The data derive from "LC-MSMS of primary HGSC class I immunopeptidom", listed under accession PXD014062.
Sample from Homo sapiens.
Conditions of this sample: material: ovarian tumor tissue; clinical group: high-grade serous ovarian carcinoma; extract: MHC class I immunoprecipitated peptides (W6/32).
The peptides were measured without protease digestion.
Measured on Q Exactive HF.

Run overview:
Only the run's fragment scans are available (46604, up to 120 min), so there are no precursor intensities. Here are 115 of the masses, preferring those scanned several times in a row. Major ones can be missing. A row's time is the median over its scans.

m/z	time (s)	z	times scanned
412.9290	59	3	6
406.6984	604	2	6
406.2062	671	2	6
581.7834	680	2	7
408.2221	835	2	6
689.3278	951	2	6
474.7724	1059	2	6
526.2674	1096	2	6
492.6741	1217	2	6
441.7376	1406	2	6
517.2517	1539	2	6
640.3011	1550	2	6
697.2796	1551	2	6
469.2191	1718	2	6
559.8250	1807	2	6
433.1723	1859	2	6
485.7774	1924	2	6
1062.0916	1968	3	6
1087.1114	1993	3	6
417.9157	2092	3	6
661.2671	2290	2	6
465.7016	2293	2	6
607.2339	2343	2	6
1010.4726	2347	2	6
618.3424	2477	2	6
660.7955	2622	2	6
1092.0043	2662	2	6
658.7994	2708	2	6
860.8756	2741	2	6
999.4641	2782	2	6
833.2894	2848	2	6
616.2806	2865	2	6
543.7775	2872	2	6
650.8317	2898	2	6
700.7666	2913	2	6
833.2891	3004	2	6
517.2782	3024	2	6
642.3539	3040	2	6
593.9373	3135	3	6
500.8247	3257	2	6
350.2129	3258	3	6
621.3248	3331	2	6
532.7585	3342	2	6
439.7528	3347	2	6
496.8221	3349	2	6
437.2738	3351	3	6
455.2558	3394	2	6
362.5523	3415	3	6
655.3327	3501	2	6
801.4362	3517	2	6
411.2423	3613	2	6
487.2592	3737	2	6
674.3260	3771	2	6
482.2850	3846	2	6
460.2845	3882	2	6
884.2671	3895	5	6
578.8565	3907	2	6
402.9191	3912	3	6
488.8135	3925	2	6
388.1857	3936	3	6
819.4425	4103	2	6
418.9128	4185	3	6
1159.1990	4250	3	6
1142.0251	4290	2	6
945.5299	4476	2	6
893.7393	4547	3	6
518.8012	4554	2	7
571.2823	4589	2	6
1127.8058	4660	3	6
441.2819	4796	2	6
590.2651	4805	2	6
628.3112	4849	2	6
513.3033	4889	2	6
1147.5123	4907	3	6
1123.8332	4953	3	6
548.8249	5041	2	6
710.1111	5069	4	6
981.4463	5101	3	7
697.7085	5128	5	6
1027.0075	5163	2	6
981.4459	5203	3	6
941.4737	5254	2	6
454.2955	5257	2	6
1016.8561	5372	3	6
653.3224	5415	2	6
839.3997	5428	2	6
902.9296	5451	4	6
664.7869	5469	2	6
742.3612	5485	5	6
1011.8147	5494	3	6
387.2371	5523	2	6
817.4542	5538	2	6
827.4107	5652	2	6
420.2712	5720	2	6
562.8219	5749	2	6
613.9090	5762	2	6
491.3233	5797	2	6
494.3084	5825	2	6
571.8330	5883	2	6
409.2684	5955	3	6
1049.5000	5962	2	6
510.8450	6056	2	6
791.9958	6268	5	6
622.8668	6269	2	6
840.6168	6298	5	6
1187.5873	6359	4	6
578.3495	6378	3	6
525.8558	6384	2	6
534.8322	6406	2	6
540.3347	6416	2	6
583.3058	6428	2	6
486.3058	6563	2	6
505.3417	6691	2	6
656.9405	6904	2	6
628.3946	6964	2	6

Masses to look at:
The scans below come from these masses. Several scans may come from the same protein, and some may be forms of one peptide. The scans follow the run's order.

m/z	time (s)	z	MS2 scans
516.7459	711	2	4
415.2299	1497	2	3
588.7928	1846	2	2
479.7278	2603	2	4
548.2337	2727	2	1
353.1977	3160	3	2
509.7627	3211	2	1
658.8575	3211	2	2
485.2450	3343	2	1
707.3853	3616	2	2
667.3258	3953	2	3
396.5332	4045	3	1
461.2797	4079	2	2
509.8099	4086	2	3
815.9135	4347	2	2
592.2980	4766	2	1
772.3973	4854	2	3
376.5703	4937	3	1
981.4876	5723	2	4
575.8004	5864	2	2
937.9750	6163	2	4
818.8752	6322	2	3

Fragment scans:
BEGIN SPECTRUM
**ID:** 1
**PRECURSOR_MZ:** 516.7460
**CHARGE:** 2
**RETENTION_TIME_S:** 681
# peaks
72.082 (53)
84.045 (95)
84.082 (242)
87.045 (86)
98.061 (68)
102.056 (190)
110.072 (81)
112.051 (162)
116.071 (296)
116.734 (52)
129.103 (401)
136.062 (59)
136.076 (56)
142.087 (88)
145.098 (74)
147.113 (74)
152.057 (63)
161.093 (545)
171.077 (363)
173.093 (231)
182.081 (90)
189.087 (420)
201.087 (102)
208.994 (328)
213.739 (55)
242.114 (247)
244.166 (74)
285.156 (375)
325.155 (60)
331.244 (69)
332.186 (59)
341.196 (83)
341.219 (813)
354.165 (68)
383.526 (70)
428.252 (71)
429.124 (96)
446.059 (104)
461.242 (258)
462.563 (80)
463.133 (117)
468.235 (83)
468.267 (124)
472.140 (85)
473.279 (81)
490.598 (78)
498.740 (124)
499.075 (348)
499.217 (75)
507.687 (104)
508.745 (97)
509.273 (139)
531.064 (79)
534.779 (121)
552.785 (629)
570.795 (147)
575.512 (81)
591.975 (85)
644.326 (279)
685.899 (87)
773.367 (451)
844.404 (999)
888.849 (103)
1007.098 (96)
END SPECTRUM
Candidate sequences:
  STAEESSPPK [0.99]
Identified fragments:
y1+: 147.11
y2+: 244.17
y3+: 341.22
y4+: 428.25
y6+: 644.33
y7+: 773.37
y8+: 844.40
b2+: 189.09
y1-H2O+: 129.10
b2-H2O+: 171.08
b3-H2O+: 242.11
a2+: 161.09
Imm-E-H2O: 84.05
Imm-K-NH3: 84.08
Imm-E: 102.06

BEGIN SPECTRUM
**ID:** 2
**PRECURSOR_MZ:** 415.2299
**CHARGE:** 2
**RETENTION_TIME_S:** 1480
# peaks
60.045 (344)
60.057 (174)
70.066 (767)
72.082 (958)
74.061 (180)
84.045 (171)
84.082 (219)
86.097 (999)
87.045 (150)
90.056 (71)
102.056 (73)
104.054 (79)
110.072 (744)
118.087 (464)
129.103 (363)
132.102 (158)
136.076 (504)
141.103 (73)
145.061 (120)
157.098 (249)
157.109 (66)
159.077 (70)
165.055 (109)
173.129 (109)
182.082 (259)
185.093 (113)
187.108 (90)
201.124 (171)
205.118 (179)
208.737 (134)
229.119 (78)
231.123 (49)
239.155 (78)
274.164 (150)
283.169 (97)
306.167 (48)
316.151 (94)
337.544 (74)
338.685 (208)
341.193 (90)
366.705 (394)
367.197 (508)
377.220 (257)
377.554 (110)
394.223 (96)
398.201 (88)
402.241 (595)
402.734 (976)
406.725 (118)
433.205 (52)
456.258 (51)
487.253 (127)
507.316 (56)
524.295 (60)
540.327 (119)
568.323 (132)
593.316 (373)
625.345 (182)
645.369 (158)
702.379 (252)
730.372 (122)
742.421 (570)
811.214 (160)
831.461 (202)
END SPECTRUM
Candidate sequences:
  SPRKENV [0.50]
  SPRAGSLAA [0.05]
The fragments do not clearly separate these candidates.
Identified fragments for the first candidate:
y1+: 118.09
y5+: 645.37
y6+: 742.42
b2+: 185.09
b3+: 341.19
a1+: 60.05
a2+: 157.10
internal PRKEN: 625.35
Imm-P: 70.07
Imm-V: 72.08
Imm-E-H2O: 84.05
Imm-K-NH3: 84.08
Imm-E: 102.06

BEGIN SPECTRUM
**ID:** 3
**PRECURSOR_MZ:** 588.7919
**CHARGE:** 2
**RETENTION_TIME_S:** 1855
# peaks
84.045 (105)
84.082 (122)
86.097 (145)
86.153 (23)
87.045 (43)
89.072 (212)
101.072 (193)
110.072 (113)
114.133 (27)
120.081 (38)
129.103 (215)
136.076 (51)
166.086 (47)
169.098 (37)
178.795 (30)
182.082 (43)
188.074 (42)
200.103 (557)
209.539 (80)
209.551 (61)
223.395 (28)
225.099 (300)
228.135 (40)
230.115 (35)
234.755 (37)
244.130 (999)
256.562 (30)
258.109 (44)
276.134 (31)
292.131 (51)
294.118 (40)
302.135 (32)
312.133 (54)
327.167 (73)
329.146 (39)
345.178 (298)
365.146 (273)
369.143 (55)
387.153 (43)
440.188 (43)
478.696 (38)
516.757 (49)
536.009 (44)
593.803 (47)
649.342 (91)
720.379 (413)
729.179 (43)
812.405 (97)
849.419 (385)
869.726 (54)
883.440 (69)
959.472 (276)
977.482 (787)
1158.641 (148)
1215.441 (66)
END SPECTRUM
Candidate sequences:
  AQQEAQRAQF [0.99]
Identified fragments:
y1+: 166.09
y5+: 649.34
y6+: 720.38
y7+: 849.42
y8+: 977.48
b2+: 200.10
b7+: 812.41
b8+: 883.44
y2-H2O+: 276.13
y8-H2O+: 959.47
internal QEA: 329.15
Imm-E-H2O: 84.05
Imm-Q: 101.07
Imm-F: 120.08

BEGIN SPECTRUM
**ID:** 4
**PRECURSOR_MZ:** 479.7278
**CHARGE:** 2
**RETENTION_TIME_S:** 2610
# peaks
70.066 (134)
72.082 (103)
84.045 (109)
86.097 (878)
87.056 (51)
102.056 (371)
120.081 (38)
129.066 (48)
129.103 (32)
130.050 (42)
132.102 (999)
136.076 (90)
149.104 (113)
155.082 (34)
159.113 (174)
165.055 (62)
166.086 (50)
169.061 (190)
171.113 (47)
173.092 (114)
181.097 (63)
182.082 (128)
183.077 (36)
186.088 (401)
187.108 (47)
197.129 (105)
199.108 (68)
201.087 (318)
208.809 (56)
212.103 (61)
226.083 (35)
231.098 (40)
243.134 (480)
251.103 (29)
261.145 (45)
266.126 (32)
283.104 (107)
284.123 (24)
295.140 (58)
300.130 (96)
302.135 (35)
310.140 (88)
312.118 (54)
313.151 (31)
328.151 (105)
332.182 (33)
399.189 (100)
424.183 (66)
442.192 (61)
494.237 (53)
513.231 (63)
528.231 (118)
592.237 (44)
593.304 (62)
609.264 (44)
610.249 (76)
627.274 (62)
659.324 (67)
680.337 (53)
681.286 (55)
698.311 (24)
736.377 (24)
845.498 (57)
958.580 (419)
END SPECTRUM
Candidate sequences:
  GQNPTEAEL [0.99]
Identified fragments:
y1+: 132.10
y2+: 261.15
y3+: 332.18
y6+: 659.32
b2+: 186.09
b3+: 300.13
b6+: 627.27
b7+: 698.31
y2-H2O+: 243.13
b2-NH3+: 169.06
b3-NH3+: 283.10
b6-H2O+: 609.26
b6-NH3+: 610.25
b7-NH3+: 681.29
internal PT-CO: 171.11
internal EA-CO: 173.09
internal PT-H2O: 181.10
internal EA-H2O: 183.08
internal PT: 199.11
internal EA: 201.09
internal NP: 212.10
internal TE: 231.10
internal TEA-H2O: 284.12
internal NPT-H2O: 295.14
internal TEA: 302.14
internal PTE-H2O: 310.14
internal NPT: 313.15
internal PTE: 328.15
internal PTEA: 399.19
internal NPTE: 442.19
internal PTEAE: 528.23
Imm-P: 70.07
Imm-E-H2O: 84.05
Imm-L/I: 86.10
Imm-N: 87.06
Imm-E: 102.06

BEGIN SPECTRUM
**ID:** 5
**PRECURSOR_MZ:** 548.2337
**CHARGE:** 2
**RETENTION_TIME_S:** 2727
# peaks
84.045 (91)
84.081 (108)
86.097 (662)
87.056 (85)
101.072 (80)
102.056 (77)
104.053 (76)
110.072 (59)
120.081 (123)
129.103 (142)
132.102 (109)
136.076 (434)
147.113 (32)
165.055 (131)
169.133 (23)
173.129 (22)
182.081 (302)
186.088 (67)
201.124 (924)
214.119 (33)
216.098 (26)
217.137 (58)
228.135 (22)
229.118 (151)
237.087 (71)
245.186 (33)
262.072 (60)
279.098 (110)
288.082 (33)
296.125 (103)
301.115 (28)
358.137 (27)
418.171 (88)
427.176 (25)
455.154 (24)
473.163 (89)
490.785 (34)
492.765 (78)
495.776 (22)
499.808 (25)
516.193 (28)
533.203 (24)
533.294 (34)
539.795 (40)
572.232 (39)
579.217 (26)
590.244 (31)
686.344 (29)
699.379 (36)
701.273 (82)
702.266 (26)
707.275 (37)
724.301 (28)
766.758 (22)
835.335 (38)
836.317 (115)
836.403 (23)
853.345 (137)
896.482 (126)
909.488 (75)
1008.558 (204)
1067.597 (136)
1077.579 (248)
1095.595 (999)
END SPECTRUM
Candidate sequences:
  DIDGDGQVNY [0.99]
Identified fragments:
y1+: 182.08
y2+: 296.13
b2+: 229.12
b5+: 516.19
b7+: 701.27
y2-NH3+: 279.10
a2+: 201.12
internal DGD: 288.08
internal DGQ: 301.12
internal GDGQ: 358.14
Imm-Q-NH3: 84.05
Imm-L/I: 86.10
Imm-N: 87.06
Imm-Q: 101.07
Imm-Y: 136.08

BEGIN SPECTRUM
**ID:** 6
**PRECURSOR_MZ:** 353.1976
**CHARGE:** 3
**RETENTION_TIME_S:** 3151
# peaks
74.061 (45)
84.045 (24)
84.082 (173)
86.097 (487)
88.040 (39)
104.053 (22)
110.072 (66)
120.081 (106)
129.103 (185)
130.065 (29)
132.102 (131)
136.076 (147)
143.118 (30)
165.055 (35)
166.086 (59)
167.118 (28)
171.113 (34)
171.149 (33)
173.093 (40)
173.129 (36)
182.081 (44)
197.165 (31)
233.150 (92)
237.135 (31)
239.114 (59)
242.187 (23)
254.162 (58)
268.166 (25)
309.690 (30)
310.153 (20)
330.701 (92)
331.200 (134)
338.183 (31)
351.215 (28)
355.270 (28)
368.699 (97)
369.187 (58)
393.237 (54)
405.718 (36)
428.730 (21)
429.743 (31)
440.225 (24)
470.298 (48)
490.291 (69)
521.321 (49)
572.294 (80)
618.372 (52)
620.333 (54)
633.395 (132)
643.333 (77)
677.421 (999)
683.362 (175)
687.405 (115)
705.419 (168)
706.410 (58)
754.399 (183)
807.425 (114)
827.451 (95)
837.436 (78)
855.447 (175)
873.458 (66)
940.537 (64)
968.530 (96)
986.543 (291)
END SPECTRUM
Candidate sequences:
  APRDWKATL [0.98]
Identified fragments:
y1+: 132.10
y2+: 233.15
y5+: 618.37
y5++: 309.69
y8+: 986.54
b4+: 440.23
b6+: 754.40
y8-H2O+: 968.53
b6-H2O++: 368.70
b6-NH3++: 369.19
b7-H2O+: 807.43
internal PRDWK: 683.36
Imm-T: 74.06
Imm-K-NH3: 84.08
Imm-L/I: 86.10
Imm-D: 88.04

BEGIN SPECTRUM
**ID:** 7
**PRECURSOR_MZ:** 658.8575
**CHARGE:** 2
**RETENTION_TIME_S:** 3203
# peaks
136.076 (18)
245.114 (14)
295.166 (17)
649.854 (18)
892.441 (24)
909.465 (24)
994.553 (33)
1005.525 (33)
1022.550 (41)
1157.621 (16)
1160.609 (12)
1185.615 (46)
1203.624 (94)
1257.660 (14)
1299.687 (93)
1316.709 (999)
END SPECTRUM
Candidate sequences:
  RPREQNGAIYL [0.90]
Identified fragments:
y2+: 295.17
y10+: 1160.61
b8+: 909.47
b9+: 1022.55
b10+: 1185.62
b8-NH3+: 892.44
b9-NH3+: 1005.53
a9+: 994.55
a10+: 1157.62
parent-H2O++: 649.85
parent+: 1316.71
Imm-Y: 136.08

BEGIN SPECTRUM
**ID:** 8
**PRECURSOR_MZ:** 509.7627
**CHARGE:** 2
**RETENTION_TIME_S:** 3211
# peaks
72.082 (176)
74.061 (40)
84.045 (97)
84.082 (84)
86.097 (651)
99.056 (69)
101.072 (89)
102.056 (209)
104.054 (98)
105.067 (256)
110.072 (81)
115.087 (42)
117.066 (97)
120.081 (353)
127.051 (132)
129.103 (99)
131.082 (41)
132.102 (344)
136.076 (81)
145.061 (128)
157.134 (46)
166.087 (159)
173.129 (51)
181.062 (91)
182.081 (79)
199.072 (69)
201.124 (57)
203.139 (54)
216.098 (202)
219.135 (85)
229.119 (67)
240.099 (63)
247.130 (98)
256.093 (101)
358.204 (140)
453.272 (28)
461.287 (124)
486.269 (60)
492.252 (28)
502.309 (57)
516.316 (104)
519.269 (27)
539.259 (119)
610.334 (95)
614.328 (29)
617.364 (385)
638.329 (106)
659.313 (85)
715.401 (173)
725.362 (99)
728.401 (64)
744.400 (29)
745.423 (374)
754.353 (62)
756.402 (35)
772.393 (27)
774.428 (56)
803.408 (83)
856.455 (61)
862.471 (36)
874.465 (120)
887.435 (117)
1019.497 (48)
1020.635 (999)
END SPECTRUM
Candidate sequences:
  GSEQTRLDL [0.99]
Identified fragments:
y1+: 132.10
y2+: 247.13
y4+: 516.32
y5+: 617.36
y6+: 745.42
y7+: 874.47
b2+: 145.06
b6+: 659.31
b7+: 772.39
y2-H2O+: 229.12
y6-NH3+: 728.40
y7-H2O+: 856.46
b2-H2O+: 127.05
b3-H2O+: 256.09
a2+: 117.07
a7+: 744.40
internal TRLD: 486.27
Imm-T: 74.06
Imm-E-H2O: 84.05
Imm-L/I: 86.10
Imm-Q: 101.07
Imm-E: 102.06

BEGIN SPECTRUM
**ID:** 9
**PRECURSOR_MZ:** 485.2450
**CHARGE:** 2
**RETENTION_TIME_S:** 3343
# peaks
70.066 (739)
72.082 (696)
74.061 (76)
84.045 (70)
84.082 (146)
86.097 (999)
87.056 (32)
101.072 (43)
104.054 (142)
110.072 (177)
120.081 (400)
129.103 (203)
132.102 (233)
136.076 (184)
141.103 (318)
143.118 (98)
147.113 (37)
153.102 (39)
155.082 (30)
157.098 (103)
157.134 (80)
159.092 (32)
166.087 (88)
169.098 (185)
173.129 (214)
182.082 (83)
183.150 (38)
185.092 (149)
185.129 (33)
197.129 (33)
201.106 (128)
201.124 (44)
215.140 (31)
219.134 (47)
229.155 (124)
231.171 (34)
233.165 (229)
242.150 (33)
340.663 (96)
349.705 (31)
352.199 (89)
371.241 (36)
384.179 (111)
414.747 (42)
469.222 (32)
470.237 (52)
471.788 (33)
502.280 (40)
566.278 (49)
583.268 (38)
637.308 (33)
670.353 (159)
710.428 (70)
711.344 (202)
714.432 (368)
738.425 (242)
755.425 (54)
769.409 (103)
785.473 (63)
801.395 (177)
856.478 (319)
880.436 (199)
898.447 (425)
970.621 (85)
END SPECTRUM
Candidate sequences:
  APMSLHNSL [0.99]
Identified fragments:
y1+: 132.10
y2+: 219.13
y4+: 470.24
y6+: 670.35
y7+: 801.40
y8+: 898.45
b2+: 169.10
b6+: 637.31
y2-H2O+: 201.12
y8-H2O+: 880.44
a2+: 141.10
internal MSLH: 469.22
internal PMSLH: 566.28
Imm-P: 70.07
Imm-L/I: 86.10
Imm-N: 87.06
Imm-M: 104.05
Imm-H: 110.07

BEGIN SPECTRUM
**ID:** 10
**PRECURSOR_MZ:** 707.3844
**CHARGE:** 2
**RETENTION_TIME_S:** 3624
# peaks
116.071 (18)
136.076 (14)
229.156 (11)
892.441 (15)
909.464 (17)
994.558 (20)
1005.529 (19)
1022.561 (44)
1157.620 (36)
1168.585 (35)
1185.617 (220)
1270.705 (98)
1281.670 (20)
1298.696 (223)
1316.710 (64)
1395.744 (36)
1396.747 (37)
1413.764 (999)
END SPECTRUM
Against scan 7, the neutral mass is about 97.05 Da heavier. The peaks in common include scan 7's b8+, b9+ and b10+.
Candidate sequences:
  RPREQNGAIYLP [0.90]
Identified fragments:
y1+: 116.07
y2+: 229.16
b8+: 909.46
b9+: 1022.56
b10+: 1185.62
b11+: 1298.70
b8-NH3+: 892.44
b9-NH3+: 1005.53
b10-NH3+: 1168.59
b11-NH3+: 1281.67
a9+: 994.56
a10+: 1157.62
a11+: 1270.71
parent+: 1413.76
Imm-Y: 136.08

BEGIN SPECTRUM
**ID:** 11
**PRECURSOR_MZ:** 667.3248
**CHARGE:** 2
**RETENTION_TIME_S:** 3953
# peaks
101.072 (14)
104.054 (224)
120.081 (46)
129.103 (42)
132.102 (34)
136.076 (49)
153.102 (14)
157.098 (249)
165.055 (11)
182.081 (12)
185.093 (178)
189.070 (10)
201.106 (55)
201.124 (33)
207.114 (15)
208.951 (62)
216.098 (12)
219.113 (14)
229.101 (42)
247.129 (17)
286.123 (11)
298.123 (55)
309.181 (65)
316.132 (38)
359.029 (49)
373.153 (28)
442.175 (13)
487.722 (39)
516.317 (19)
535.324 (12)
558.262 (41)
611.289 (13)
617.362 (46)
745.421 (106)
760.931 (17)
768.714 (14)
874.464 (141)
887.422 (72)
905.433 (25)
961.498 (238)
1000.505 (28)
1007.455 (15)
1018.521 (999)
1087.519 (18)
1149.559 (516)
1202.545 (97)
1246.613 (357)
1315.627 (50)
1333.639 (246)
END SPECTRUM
Compared with scan 8, this peptide measures about 315.12 Da heavier. Recurring here: that scan's y1+, y2+, y4+, y5+, y6+ and y7+. Moved by the same mass: scan 8's b7+ to 1087.52 (b10+ here).
Candidate sequences:
  SPMGSEQTRLDL [0.99]
Identified fragments:
y1+: 132.10
y2+: 247.13
y4+: 516.32
y5+: 617.36
y6+: 745.42
y7+: 874.46
y8+: 961.50
y9+: 1018.52
y10+: 1149.56
y11+: 1246.61
b2+: 185.09
b3+: 316.13
b4+: 373.15
b9++: 487.72
b10+: 1087.52
b11+: 1202.55
y9-H2O+: 1000.51
b3-H2O+: 298.12
b5-H2O+: 442.18
a2+: 157.10
parent+: 1333.64
internal MG: 189.07
internal PM-CO: 201.11
internal PM: 229.10
internal PMG: 286.12
Imm-Q: 101.07
Imm-M: 104.05

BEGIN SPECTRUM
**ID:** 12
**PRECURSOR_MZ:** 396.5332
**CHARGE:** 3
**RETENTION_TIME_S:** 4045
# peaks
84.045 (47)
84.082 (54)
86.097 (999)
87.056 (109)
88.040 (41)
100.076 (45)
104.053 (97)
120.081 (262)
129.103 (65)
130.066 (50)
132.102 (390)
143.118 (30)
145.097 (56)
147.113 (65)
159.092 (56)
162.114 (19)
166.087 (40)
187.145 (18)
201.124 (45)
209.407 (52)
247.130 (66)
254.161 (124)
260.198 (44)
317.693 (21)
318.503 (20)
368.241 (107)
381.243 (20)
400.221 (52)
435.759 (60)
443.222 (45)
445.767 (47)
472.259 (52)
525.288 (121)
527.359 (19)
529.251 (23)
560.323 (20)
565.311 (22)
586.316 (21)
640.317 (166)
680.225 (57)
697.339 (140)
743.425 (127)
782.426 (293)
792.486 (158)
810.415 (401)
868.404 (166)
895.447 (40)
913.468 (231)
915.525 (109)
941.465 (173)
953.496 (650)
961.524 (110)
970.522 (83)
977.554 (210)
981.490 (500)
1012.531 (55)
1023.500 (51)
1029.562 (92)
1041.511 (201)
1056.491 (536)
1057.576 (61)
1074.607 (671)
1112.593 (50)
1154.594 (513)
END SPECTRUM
Candidate sequences:
  RPRDDGLMDL [0.99]
Identified fragments:
y1+: 132.10
y2+: 247.13
b2+: 254.16
b4+: 525.29
b5+: 640.32
b6+: 697.34
b7+: 810.42
b8+: 941.47
b9+: 1056.49
a7+: 782.43
a8+: 913.47
Imm-L/I: 86.10
Imm-D: 88.04
Imm-M: 104.05

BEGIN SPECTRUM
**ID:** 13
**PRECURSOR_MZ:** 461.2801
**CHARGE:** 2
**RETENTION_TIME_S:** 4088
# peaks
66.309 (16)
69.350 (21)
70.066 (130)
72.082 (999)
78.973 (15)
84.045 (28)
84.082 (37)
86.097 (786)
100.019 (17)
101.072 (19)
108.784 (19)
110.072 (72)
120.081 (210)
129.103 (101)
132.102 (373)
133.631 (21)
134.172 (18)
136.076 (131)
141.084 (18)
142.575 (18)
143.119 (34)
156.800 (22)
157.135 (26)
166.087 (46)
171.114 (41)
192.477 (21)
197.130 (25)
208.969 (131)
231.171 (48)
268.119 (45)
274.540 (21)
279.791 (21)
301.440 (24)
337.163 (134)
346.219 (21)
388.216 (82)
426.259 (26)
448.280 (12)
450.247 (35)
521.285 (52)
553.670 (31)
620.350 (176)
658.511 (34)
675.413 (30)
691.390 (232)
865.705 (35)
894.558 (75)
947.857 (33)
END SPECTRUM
Candidate sequences:
  AQHIAVAVL [0.99]
Identified fragments:
y1+: 132.10
y2+: 231.17
b3+: 337.16
b4+: 450.25
b5+: 521.29
b6+: 620.35
b7+: 691.39
internal AV-CO: 143.12
internal AV: 171.11
Imm-V: 72.08
Imm-Q-NH3: 84.05
Imm-L/I: 86.10
Imm-Q: 101.07
Imm-H: 110.07

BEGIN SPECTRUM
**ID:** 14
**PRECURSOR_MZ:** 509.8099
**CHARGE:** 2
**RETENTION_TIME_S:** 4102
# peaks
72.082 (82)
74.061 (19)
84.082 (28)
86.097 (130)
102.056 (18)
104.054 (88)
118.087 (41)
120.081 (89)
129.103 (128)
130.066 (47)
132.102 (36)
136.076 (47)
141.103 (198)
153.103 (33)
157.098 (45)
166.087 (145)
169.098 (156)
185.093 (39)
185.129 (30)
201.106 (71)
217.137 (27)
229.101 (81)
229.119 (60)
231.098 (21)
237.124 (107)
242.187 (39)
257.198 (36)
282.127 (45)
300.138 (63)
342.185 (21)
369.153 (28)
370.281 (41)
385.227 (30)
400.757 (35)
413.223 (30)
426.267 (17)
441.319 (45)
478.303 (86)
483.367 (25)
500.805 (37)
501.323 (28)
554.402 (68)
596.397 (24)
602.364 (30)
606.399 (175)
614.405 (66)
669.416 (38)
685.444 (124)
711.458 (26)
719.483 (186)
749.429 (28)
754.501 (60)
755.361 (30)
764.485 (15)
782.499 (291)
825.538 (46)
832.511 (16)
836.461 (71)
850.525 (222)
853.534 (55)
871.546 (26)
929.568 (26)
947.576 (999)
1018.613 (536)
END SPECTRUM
Candidate sequences:
  APMIKKIAF [0.99]
Identified fragments:
y1+: 166.09
y2+: 237.12
y4+: 478.30
y5+: 606.40
y6+: 719.48
y7+: 850.53
y8+: 947.58
b2+: 169.10
b3+: 300.14
b4+: 413.22
b6+: 669.42
b7+: 782.50
b8+: 853.53
b3-H2O+: 282.13
b7-H2O+: 764.49
a2+: 141.10
a4+: 385.23
a7+: 754.50
a8+: 825.54
parent-H2O++: 500.81
parent+: 1018.61
internal IA: 185.13
internal PM-CO: 201.11
internal PM: 229.10
internal IK: 242.19
internal KK: 257.20
internal PMI: 342.19
internal IKK: 370.28
internal KKIA: 441.32
internal IKKI: 483.37
internal MIKK: 501.32
internal PMIKKI: 711.46
Imm-K-NH3: 84.08
Imm-L/I: 86.10
Imm-M: 104.05
Imm-F: 120.08

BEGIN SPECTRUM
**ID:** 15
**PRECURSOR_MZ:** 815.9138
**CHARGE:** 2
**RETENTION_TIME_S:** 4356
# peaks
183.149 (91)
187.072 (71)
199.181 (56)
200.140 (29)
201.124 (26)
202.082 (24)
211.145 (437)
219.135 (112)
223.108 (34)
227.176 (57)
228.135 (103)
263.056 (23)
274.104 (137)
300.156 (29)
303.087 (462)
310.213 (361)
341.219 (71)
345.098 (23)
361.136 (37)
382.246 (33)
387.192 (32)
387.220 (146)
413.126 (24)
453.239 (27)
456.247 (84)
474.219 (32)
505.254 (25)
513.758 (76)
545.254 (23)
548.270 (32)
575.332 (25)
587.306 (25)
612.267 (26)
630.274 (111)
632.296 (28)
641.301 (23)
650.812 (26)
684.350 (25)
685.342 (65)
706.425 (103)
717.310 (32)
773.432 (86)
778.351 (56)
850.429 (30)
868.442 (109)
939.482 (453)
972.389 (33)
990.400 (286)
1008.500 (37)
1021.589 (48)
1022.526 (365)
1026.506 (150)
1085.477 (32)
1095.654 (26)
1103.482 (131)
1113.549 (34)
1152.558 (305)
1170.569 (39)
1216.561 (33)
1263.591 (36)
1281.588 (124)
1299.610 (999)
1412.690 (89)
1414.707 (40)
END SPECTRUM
Candidate sequences:
  PLVPESSSAASSGELLS [0.99]
Identified fragments:
y2+: 219.14
b2+: 211.15
b3+: 310.21
b9+: 868.44
b10+: 939.48
b11+: 1026.51
b12+: 1113.55
b13+: 1170.57
b14+: 1299.61
b15+: 1412.69
y2-H2O+: 201.12
y6-H2O+: 587.31
b9-H2O+: 850.43
b13-H2O+: 1152.56
b14-H2O+: 1281.59
a2+: 183.15
internal GE: 187.07
internal LL-CO: 199.18
internal LL: 227.18
internal SGE: 274.10
internal GEL: 300.16
internal SSGE: 361.14
internal SGEL: 387.19

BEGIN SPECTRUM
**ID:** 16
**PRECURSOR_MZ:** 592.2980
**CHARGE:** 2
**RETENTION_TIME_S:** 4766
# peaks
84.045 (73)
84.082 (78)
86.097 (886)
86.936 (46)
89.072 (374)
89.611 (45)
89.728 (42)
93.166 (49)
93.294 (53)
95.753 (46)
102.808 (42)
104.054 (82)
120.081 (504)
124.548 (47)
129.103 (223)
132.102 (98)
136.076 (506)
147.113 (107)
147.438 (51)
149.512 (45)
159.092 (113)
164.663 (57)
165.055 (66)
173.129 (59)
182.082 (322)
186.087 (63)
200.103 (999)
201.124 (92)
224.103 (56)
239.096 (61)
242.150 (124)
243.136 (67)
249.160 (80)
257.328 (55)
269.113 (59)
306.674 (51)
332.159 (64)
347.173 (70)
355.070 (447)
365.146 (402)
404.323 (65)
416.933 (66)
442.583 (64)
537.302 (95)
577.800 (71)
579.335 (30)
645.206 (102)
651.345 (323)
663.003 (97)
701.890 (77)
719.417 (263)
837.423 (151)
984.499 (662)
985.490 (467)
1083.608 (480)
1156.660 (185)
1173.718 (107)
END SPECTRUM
Candidate sequences:
  AQFWNATFAK [0.99]
Identified fragments:
y1+: 147.11
y5+: 537.30
y6+: 651.35
y7+: 837.42
y8+: 984.50
b2+: 200.10
b3+: 347.17
y1-H2O+: 129.10
y2-NH3+: 201.12
Imm-Q-NH3: 84.05
Imm-K-NH3: 84.08
Imm-F: 120.08
Imm-W: 159.09

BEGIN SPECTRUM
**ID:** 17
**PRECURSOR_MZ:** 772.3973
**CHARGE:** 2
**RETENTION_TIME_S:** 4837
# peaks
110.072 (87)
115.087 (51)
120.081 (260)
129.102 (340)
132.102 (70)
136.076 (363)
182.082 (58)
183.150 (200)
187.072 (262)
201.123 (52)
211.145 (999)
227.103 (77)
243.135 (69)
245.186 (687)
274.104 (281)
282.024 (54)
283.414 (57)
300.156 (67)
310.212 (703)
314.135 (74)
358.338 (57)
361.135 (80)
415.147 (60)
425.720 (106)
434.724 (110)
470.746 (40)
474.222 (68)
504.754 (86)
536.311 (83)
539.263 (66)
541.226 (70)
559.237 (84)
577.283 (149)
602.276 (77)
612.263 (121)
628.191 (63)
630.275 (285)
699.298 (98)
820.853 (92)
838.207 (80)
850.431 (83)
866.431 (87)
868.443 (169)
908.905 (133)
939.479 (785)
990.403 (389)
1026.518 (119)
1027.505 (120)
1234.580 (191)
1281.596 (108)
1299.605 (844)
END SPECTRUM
Relative to scan 15, this peptide measures about 87.03 Da lighter. Recurring here: scan 15's b2+, b3+, b9+, b10+, b11+ and b14+. Shifted by that mass: scan 15's y2+ to 132.10 (y1+ here).
Candidate sequences:
  PLVPESSSAASSGELL [0.99]
Identified fragments:
y1+: 132.10
y2+: 245.19
y13+: 1234.58
b2+: 211.15
b3+: 310.21
b5+: 536.31
b9+: 868.44
b10+: 939.48
b11+: 1026.52
b14+: 1299.61
b9-H2O+: 850.43
b14-H2O+: 1281.60
a2+: 183.15
internal GE: 187.07
internal PE: 227.10
internal EL: 243.14
internal SGE: 274.10
internal GEL: 300.16
internal PES: 314.14
internal SSGE: 361.14
internal PESSSA: 559.24

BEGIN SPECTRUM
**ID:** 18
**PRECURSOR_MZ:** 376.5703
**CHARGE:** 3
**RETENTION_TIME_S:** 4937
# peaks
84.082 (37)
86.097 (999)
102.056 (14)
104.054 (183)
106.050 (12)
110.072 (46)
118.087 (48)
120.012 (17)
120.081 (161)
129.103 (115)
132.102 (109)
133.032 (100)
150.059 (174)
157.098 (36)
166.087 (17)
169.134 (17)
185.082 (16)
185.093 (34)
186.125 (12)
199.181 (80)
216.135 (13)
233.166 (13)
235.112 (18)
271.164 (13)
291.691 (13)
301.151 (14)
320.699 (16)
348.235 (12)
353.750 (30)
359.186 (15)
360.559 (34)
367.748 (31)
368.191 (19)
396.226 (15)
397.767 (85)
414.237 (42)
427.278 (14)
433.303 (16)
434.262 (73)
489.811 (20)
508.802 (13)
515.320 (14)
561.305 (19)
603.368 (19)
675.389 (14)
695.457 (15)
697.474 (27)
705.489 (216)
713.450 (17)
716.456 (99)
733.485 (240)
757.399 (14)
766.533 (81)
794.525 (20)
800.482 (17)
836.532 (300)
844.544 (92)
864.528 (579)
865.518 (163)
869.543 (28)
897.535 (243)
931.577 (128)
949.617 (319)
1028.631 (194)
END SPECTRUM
Candidate sequences:
  VPSKLRLVCL [0.99]
Identified fragments:
y1+: 132.10
y2+: 235.11
y5+: 603.37
y6+: 716.46
y7+: 844.54
y8+: 931.58
y9+: 1028.63
b7+: 794.53
b7++: 397.77
a2+: 169.13
a7+: 766.53
internal PSKLRL: 695.46
Imm-K-NH3: 84.08
Imm-L/I: 86.10

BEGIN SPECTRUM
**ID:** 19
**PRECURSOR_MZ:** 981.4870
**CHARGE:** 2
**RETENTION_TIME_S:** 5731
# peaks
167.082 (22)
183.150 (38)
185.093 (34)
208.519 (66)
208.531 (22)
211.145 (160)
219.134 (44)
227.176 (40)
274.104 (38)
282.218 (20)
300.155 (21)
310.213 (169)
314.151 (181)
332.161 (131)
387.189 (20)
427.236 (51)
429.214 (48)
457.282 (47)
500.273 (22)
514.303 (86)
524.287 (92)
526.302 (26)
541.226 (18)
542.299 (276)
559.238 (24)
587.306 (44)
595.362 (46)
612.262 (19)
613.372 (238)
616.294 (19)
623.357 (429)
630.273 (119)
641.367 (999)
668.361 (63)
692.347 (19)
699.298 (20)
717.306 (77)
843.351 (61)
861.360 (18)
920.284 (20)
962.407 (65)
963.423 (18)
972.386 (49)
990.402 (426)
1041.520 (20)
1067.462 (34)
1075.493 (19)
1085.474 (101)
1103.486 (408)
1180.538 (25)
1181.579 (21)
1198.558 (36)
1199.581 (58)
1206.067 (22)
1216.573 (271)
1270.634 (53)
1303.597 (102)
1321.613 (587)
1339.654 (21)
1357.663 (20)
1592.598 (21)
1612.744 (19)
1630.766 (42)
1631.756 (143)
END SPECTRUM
Compared with scan 15, this peptide measures about 331.15 Da heavier. The peaks in common include that scan's y2+. Shifted by that mass: scan 15's b2+ to 542.30 (b5+ here), b3+ to 641.37 (b6+ here), b10+ to 1270.63 (b13+ here), b11+ to 1357.66 (b14+ here), b14+ to 1630.77 (b17+ here).
Candidate sequences:
  PSFPLVPESSSAASSGELLS [0.99]
Identified fragments:
y2+: 219.13
y7+: 692.35
y14+: 1321.61
b2+: 185.09
b3+: 332.16
b4+: 429.21
b5+: 542.30
b6+: 641.37
b10+: 1041.52
b13+: 1270.63
b14+: 1357.66
b17+: 1630.77
y5-H2O+: 500.27
y6-H2O+: 587.31
y14-H2O+: 1303.60
b2-H2O+: 167.08
b3-H2O+: 314.15
b5-H2O+: 524.29
b6-H2O+: 623.36
b12-H2O+: 1181.58
b14-H2O+: 1339.65
b17-H2O+: 1612.74
a5+: 514.30
a6+: 613.37
internal PL-CO: 183.15
internal PL: 211.15
internal LL: 227.18
internal SGE: 274.10
internal GEL: 300.16
internal PLV: 310.21
internal SGEL: 387.19
internal FPLV: 457.28
internal PESSSA: 559.24

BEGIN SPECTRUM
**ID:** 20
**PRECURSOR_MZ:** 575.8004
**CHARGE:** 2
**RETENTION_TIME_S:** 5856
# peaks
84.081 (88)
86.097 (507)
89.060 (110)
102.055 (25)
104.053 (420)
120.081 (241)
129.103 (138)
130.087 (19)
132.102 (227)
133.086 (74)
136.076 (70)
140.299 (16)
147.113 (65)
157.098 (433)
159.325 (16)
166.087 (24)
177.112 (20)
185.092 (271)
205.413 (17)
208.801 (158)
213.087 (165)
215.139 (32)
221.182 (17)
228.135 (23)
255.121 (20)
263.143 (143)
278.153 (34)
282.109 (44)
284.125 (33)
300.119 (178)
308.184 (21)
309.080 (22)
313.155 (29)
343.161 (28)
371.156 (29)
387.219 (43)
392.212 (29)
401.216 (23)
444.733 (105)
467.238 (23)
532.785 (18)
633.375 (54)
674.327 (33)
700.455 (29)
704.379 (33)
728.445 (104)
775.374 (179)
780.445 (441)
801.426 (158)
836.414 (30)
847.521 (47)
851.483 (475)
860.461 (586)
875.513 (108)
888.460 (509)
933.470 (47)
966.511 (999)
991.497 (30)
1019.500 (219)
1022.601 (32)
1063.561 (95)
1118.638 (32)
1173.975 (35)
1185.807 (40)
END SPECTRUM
Candidate sequences:
  SPDAFRTLML [0.99]
Identified fragments:
y1+: 132.10
y2+: 263.14
y5+: 633.38
y6+: 780.45
y7+: 851.48
y8+: 966.51
y9+: 1063.56
b2+: 185.09
b3+: 300.12
b4+: 371.16
b6+: 674.33
b7+: 775.37
b8+: 888.46
b8++: 444.73
b9+: 1019.50
y5-H2O++: 308.18
b3-H2O+: 282.11
a2+: 157.10
a4+: 343.16
a8+: 860.46
internal PD: 213.09
internal TL: 215.14
internal PDA: 284.13
Imm-L/I: 86.10
Imm-M: 104.05
Imm-F: 120.08

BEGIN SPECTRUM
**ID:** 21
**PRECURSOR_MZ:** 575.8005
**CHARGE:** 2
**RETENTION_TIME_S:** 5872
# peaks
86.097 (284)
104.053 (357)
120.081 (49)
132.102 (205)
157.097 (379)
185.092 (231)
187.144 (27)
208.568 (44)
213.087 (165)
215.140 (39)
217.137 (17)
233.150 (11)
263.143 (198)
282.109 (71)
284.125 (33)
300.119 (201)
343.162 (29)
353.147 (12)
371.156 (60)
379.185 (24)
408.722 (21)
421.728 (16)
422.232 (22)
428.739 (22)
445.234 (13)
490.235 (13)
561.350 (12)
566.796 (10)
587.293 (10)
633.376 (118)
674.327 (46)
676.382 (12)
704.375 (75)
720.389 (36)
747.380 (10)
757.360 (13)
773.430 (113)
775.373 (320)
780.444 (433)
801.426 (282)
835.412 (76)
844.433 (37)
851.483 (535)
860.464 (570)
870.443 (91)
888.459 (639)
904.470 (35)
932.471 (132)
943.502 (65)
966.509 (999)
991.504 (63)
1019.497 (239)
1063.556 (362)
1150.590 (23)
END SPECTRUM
The same precursor as scan 20 and at about the same time. Recurring here: scan 20's b9+, y1+, y2+, y5+, y6+, y7+, y8+ and y9+.
Candidate sequences:
  SPDAFRTLML [0.99]
Identified fragments:
y1+: 132.10
y2+: 263.14
y5+: 633.38
y6+: 780.44
y7+: 851.48
y8+: 966.51
y9+: 1063.56
b2+: 185.09
b3+: 300.12
b4+: 371.16
b6+: 674.33
b7+: 775.37
b8+: 888.46
b9+: 1019.50
b3-H2O+: 282.11
b4-H2O+: 353.15
b7-H2O+: 757.36
b7-H2O++: 379.19
b8-H2O+: 870.44
a2+: 157.10
a4+: 343.16
a7+: 747.38
a8+: 860.46
a9+: 991.50
parent-H2O++: 566.80
parent+: 1150.59
internal TL-CO: 187.14
internal PD: 213.09
internal TL: 215.14
internal PDA: 284.13
internal PDAFR: 587.29
Imm-L/I: 86.10
Imm-M: 104.05
Imm-F: 120.08

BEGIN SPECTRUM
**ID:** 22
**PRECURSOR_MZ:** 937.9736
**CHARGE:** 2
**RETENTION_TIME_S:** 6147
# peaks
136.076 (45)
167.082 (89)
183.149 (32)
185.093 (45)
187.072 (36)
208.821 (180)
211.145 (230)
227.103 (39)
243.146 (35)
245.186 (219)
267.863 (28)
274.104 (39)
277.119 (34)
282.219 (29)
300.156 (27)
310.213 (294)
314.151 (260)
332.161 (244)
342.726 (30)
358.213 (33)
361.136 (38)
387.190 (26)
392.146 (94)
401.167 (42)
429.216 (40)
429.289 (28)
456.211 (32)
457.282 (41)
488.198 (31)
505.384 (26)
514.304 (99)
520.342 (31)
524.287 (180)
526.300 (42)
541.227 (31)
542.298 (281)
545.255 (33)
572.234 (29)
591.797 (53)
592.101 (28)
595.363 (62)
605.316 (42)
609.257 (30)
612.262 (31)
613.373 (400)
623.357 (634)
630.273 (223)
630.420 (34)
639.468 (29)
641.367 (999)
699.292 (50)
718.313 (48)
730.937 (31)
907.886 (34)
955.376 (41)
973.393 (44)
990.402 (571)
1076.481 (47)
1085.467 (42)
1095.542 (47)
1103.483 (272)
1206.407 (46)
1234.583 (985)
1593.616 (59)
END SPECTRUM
Relative to scan 19, this peptide measures about 87.03 Da lighter. The peaks in common include scan 19's b2+, b3+, b4+, b5+ and b6+. Shifted by that mass: that scan's y7+ to 605.32 (y6+ here), y14+ to 1234.58 (y13+ here).
Candidate sequences:
  PSFPLVPESSSAASSGELL [0.90]
Identified fragments:
y2+: 245.19
y6+: 605.32
y13+: 1234.58
b2+: 185.09
b3+: 332.16
b4+: 429.22
b5+: 542.30
b6+: 641.37
b2-H2O+: 167.08
b3-H2O+: 314.15
b5-H2O+: 524.29
b6-H2O+: 623.36
a5+: 514.30
a6+: 613.37
internal PL-CO: 183.15
internal GE: 187.07
internal PL: 211.15
internal PE: 227.10
internal SGE: 274.10
internal GEL: 300.16
internal PLV: 310.21
internal FPL: 358.21
internal SSGE: 361.14
internal SGEL: 387.19
internal PESS: 401.17
internal FPLV: 457.28
internal PESSS: 488.20

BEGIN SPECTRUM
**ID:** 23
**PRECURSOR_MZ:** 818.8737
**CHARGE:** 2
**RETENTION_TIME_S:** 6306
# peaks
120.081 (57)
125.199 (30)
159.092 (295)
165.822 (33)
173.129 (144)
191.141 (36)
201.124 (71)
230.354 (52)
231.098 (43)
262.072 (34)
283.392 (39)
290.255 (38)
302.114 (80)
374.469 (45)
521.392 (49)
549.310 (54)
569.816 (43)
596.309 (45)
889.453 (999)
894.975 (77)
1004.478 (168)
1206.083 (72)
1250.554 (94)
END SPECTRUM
Candidate sequences:
  SLWDMDPENGAFRV [0.90]
Identified fragments:
y5+: 549.31
y8+: 889.45
y9+: 1004.48
y11+: 1250.55
b2+: 201.12
a2+: 173.13
internal WD: 302.11
Imm-F: 120.08
Imm-W: 159.09

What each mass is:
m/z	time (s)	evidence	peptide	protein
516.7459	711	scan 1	STAEESSPPK	SETD2
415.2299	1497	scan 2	SPRKENV (uncertain)	-
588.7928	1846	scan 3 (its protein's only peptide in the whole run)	AQQEAQRAQF	PHB2 (rests on one peptide)
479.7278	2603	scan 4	GQNPTEAEL	CALM1 (or a close relative)
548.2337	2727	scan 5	DIDGDGQVNY	CALM1
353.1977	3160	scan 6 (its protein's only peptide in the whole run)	APRDWKATL	ZNF544 (rests on one peptide)
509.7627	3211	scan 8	GSEQTRLDL	ELMO3
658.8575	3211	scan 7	RPREQNGAIYL	MR1
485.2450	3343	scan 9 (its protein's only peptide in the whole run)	APMSLHNSL	ZFAND4 (rests on one peptide)
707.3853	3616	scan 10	RPREQNGAIYLP	MR1
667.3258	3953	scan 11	SPMGSEQTRLDL	ELMO3
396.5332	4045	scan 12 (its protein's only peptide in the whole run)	RPRDDGLMDL	DENND4A (rests on one peptide)
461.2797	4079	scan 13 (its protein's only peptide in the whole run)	AQHIAVAVL	CCNQ (rests on one peptide)
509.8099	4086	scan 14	APMIKKIAF	RIF1
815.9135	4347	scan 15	PLVPESSSAASSGELLS	GORASP2
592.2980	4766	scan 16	AQFWNATFAK	RIF1
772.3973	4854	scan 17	PLVPESSSAASSGELL	GORASP2
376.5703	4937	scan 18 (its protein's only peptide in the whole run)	VPSKLRLVCL	DDX31 (rests on one peptide)
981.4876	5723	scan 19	PSFPLVPESSSAASSGELLS	GORASP2
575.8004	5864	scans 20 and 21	SPDAFRTLML	NPR1
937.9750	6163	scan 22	PSFPLVPESSSAASSGELL	GORASP2
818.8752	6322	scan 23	SLWDMDPENGAFRV	NPR1

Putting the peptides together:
- Scans 4 and 5: 2 peptides of Calmodulin-1 (CALM1, P0DP23). These scans cover residues 41-49 and 130-139 of its 149 residues. 1 of the peptides could also come from a close relative.
- Scans 7 and 10: 2 peptides of Major histocompatibility complex class I-related protein 1 (MR1, Q95460). These scans cover residues 326-337 of its 341 residues.
- Scans 8 and 11: 2 peptides of Engulfment and cell motility protein 3 (ELMO3, Q96BJ8). These scans cover residues 664-675 of its 720 residues.
- Scans 14 and 16: 2 peptides of Telomere-associated protein RIF1 (RIF1, Q5UIP0). These scans cover residues 286-294 and 932-941 of its 2472 residues.
- Scans 15, 17, 19 and 22: 4 peptides of Golgi reassembly-stacking protein 2 (GORASP2, Q9H8Y8). These scans cover residues 366-385 of its 452 residues.
- Scans 20, 21 and 23: 2 peptides of Atrial natriuretic peptide receptor 1 (NPR1, P16066). These scans cover residues 247-256 and 409-422 of its 1061 residues.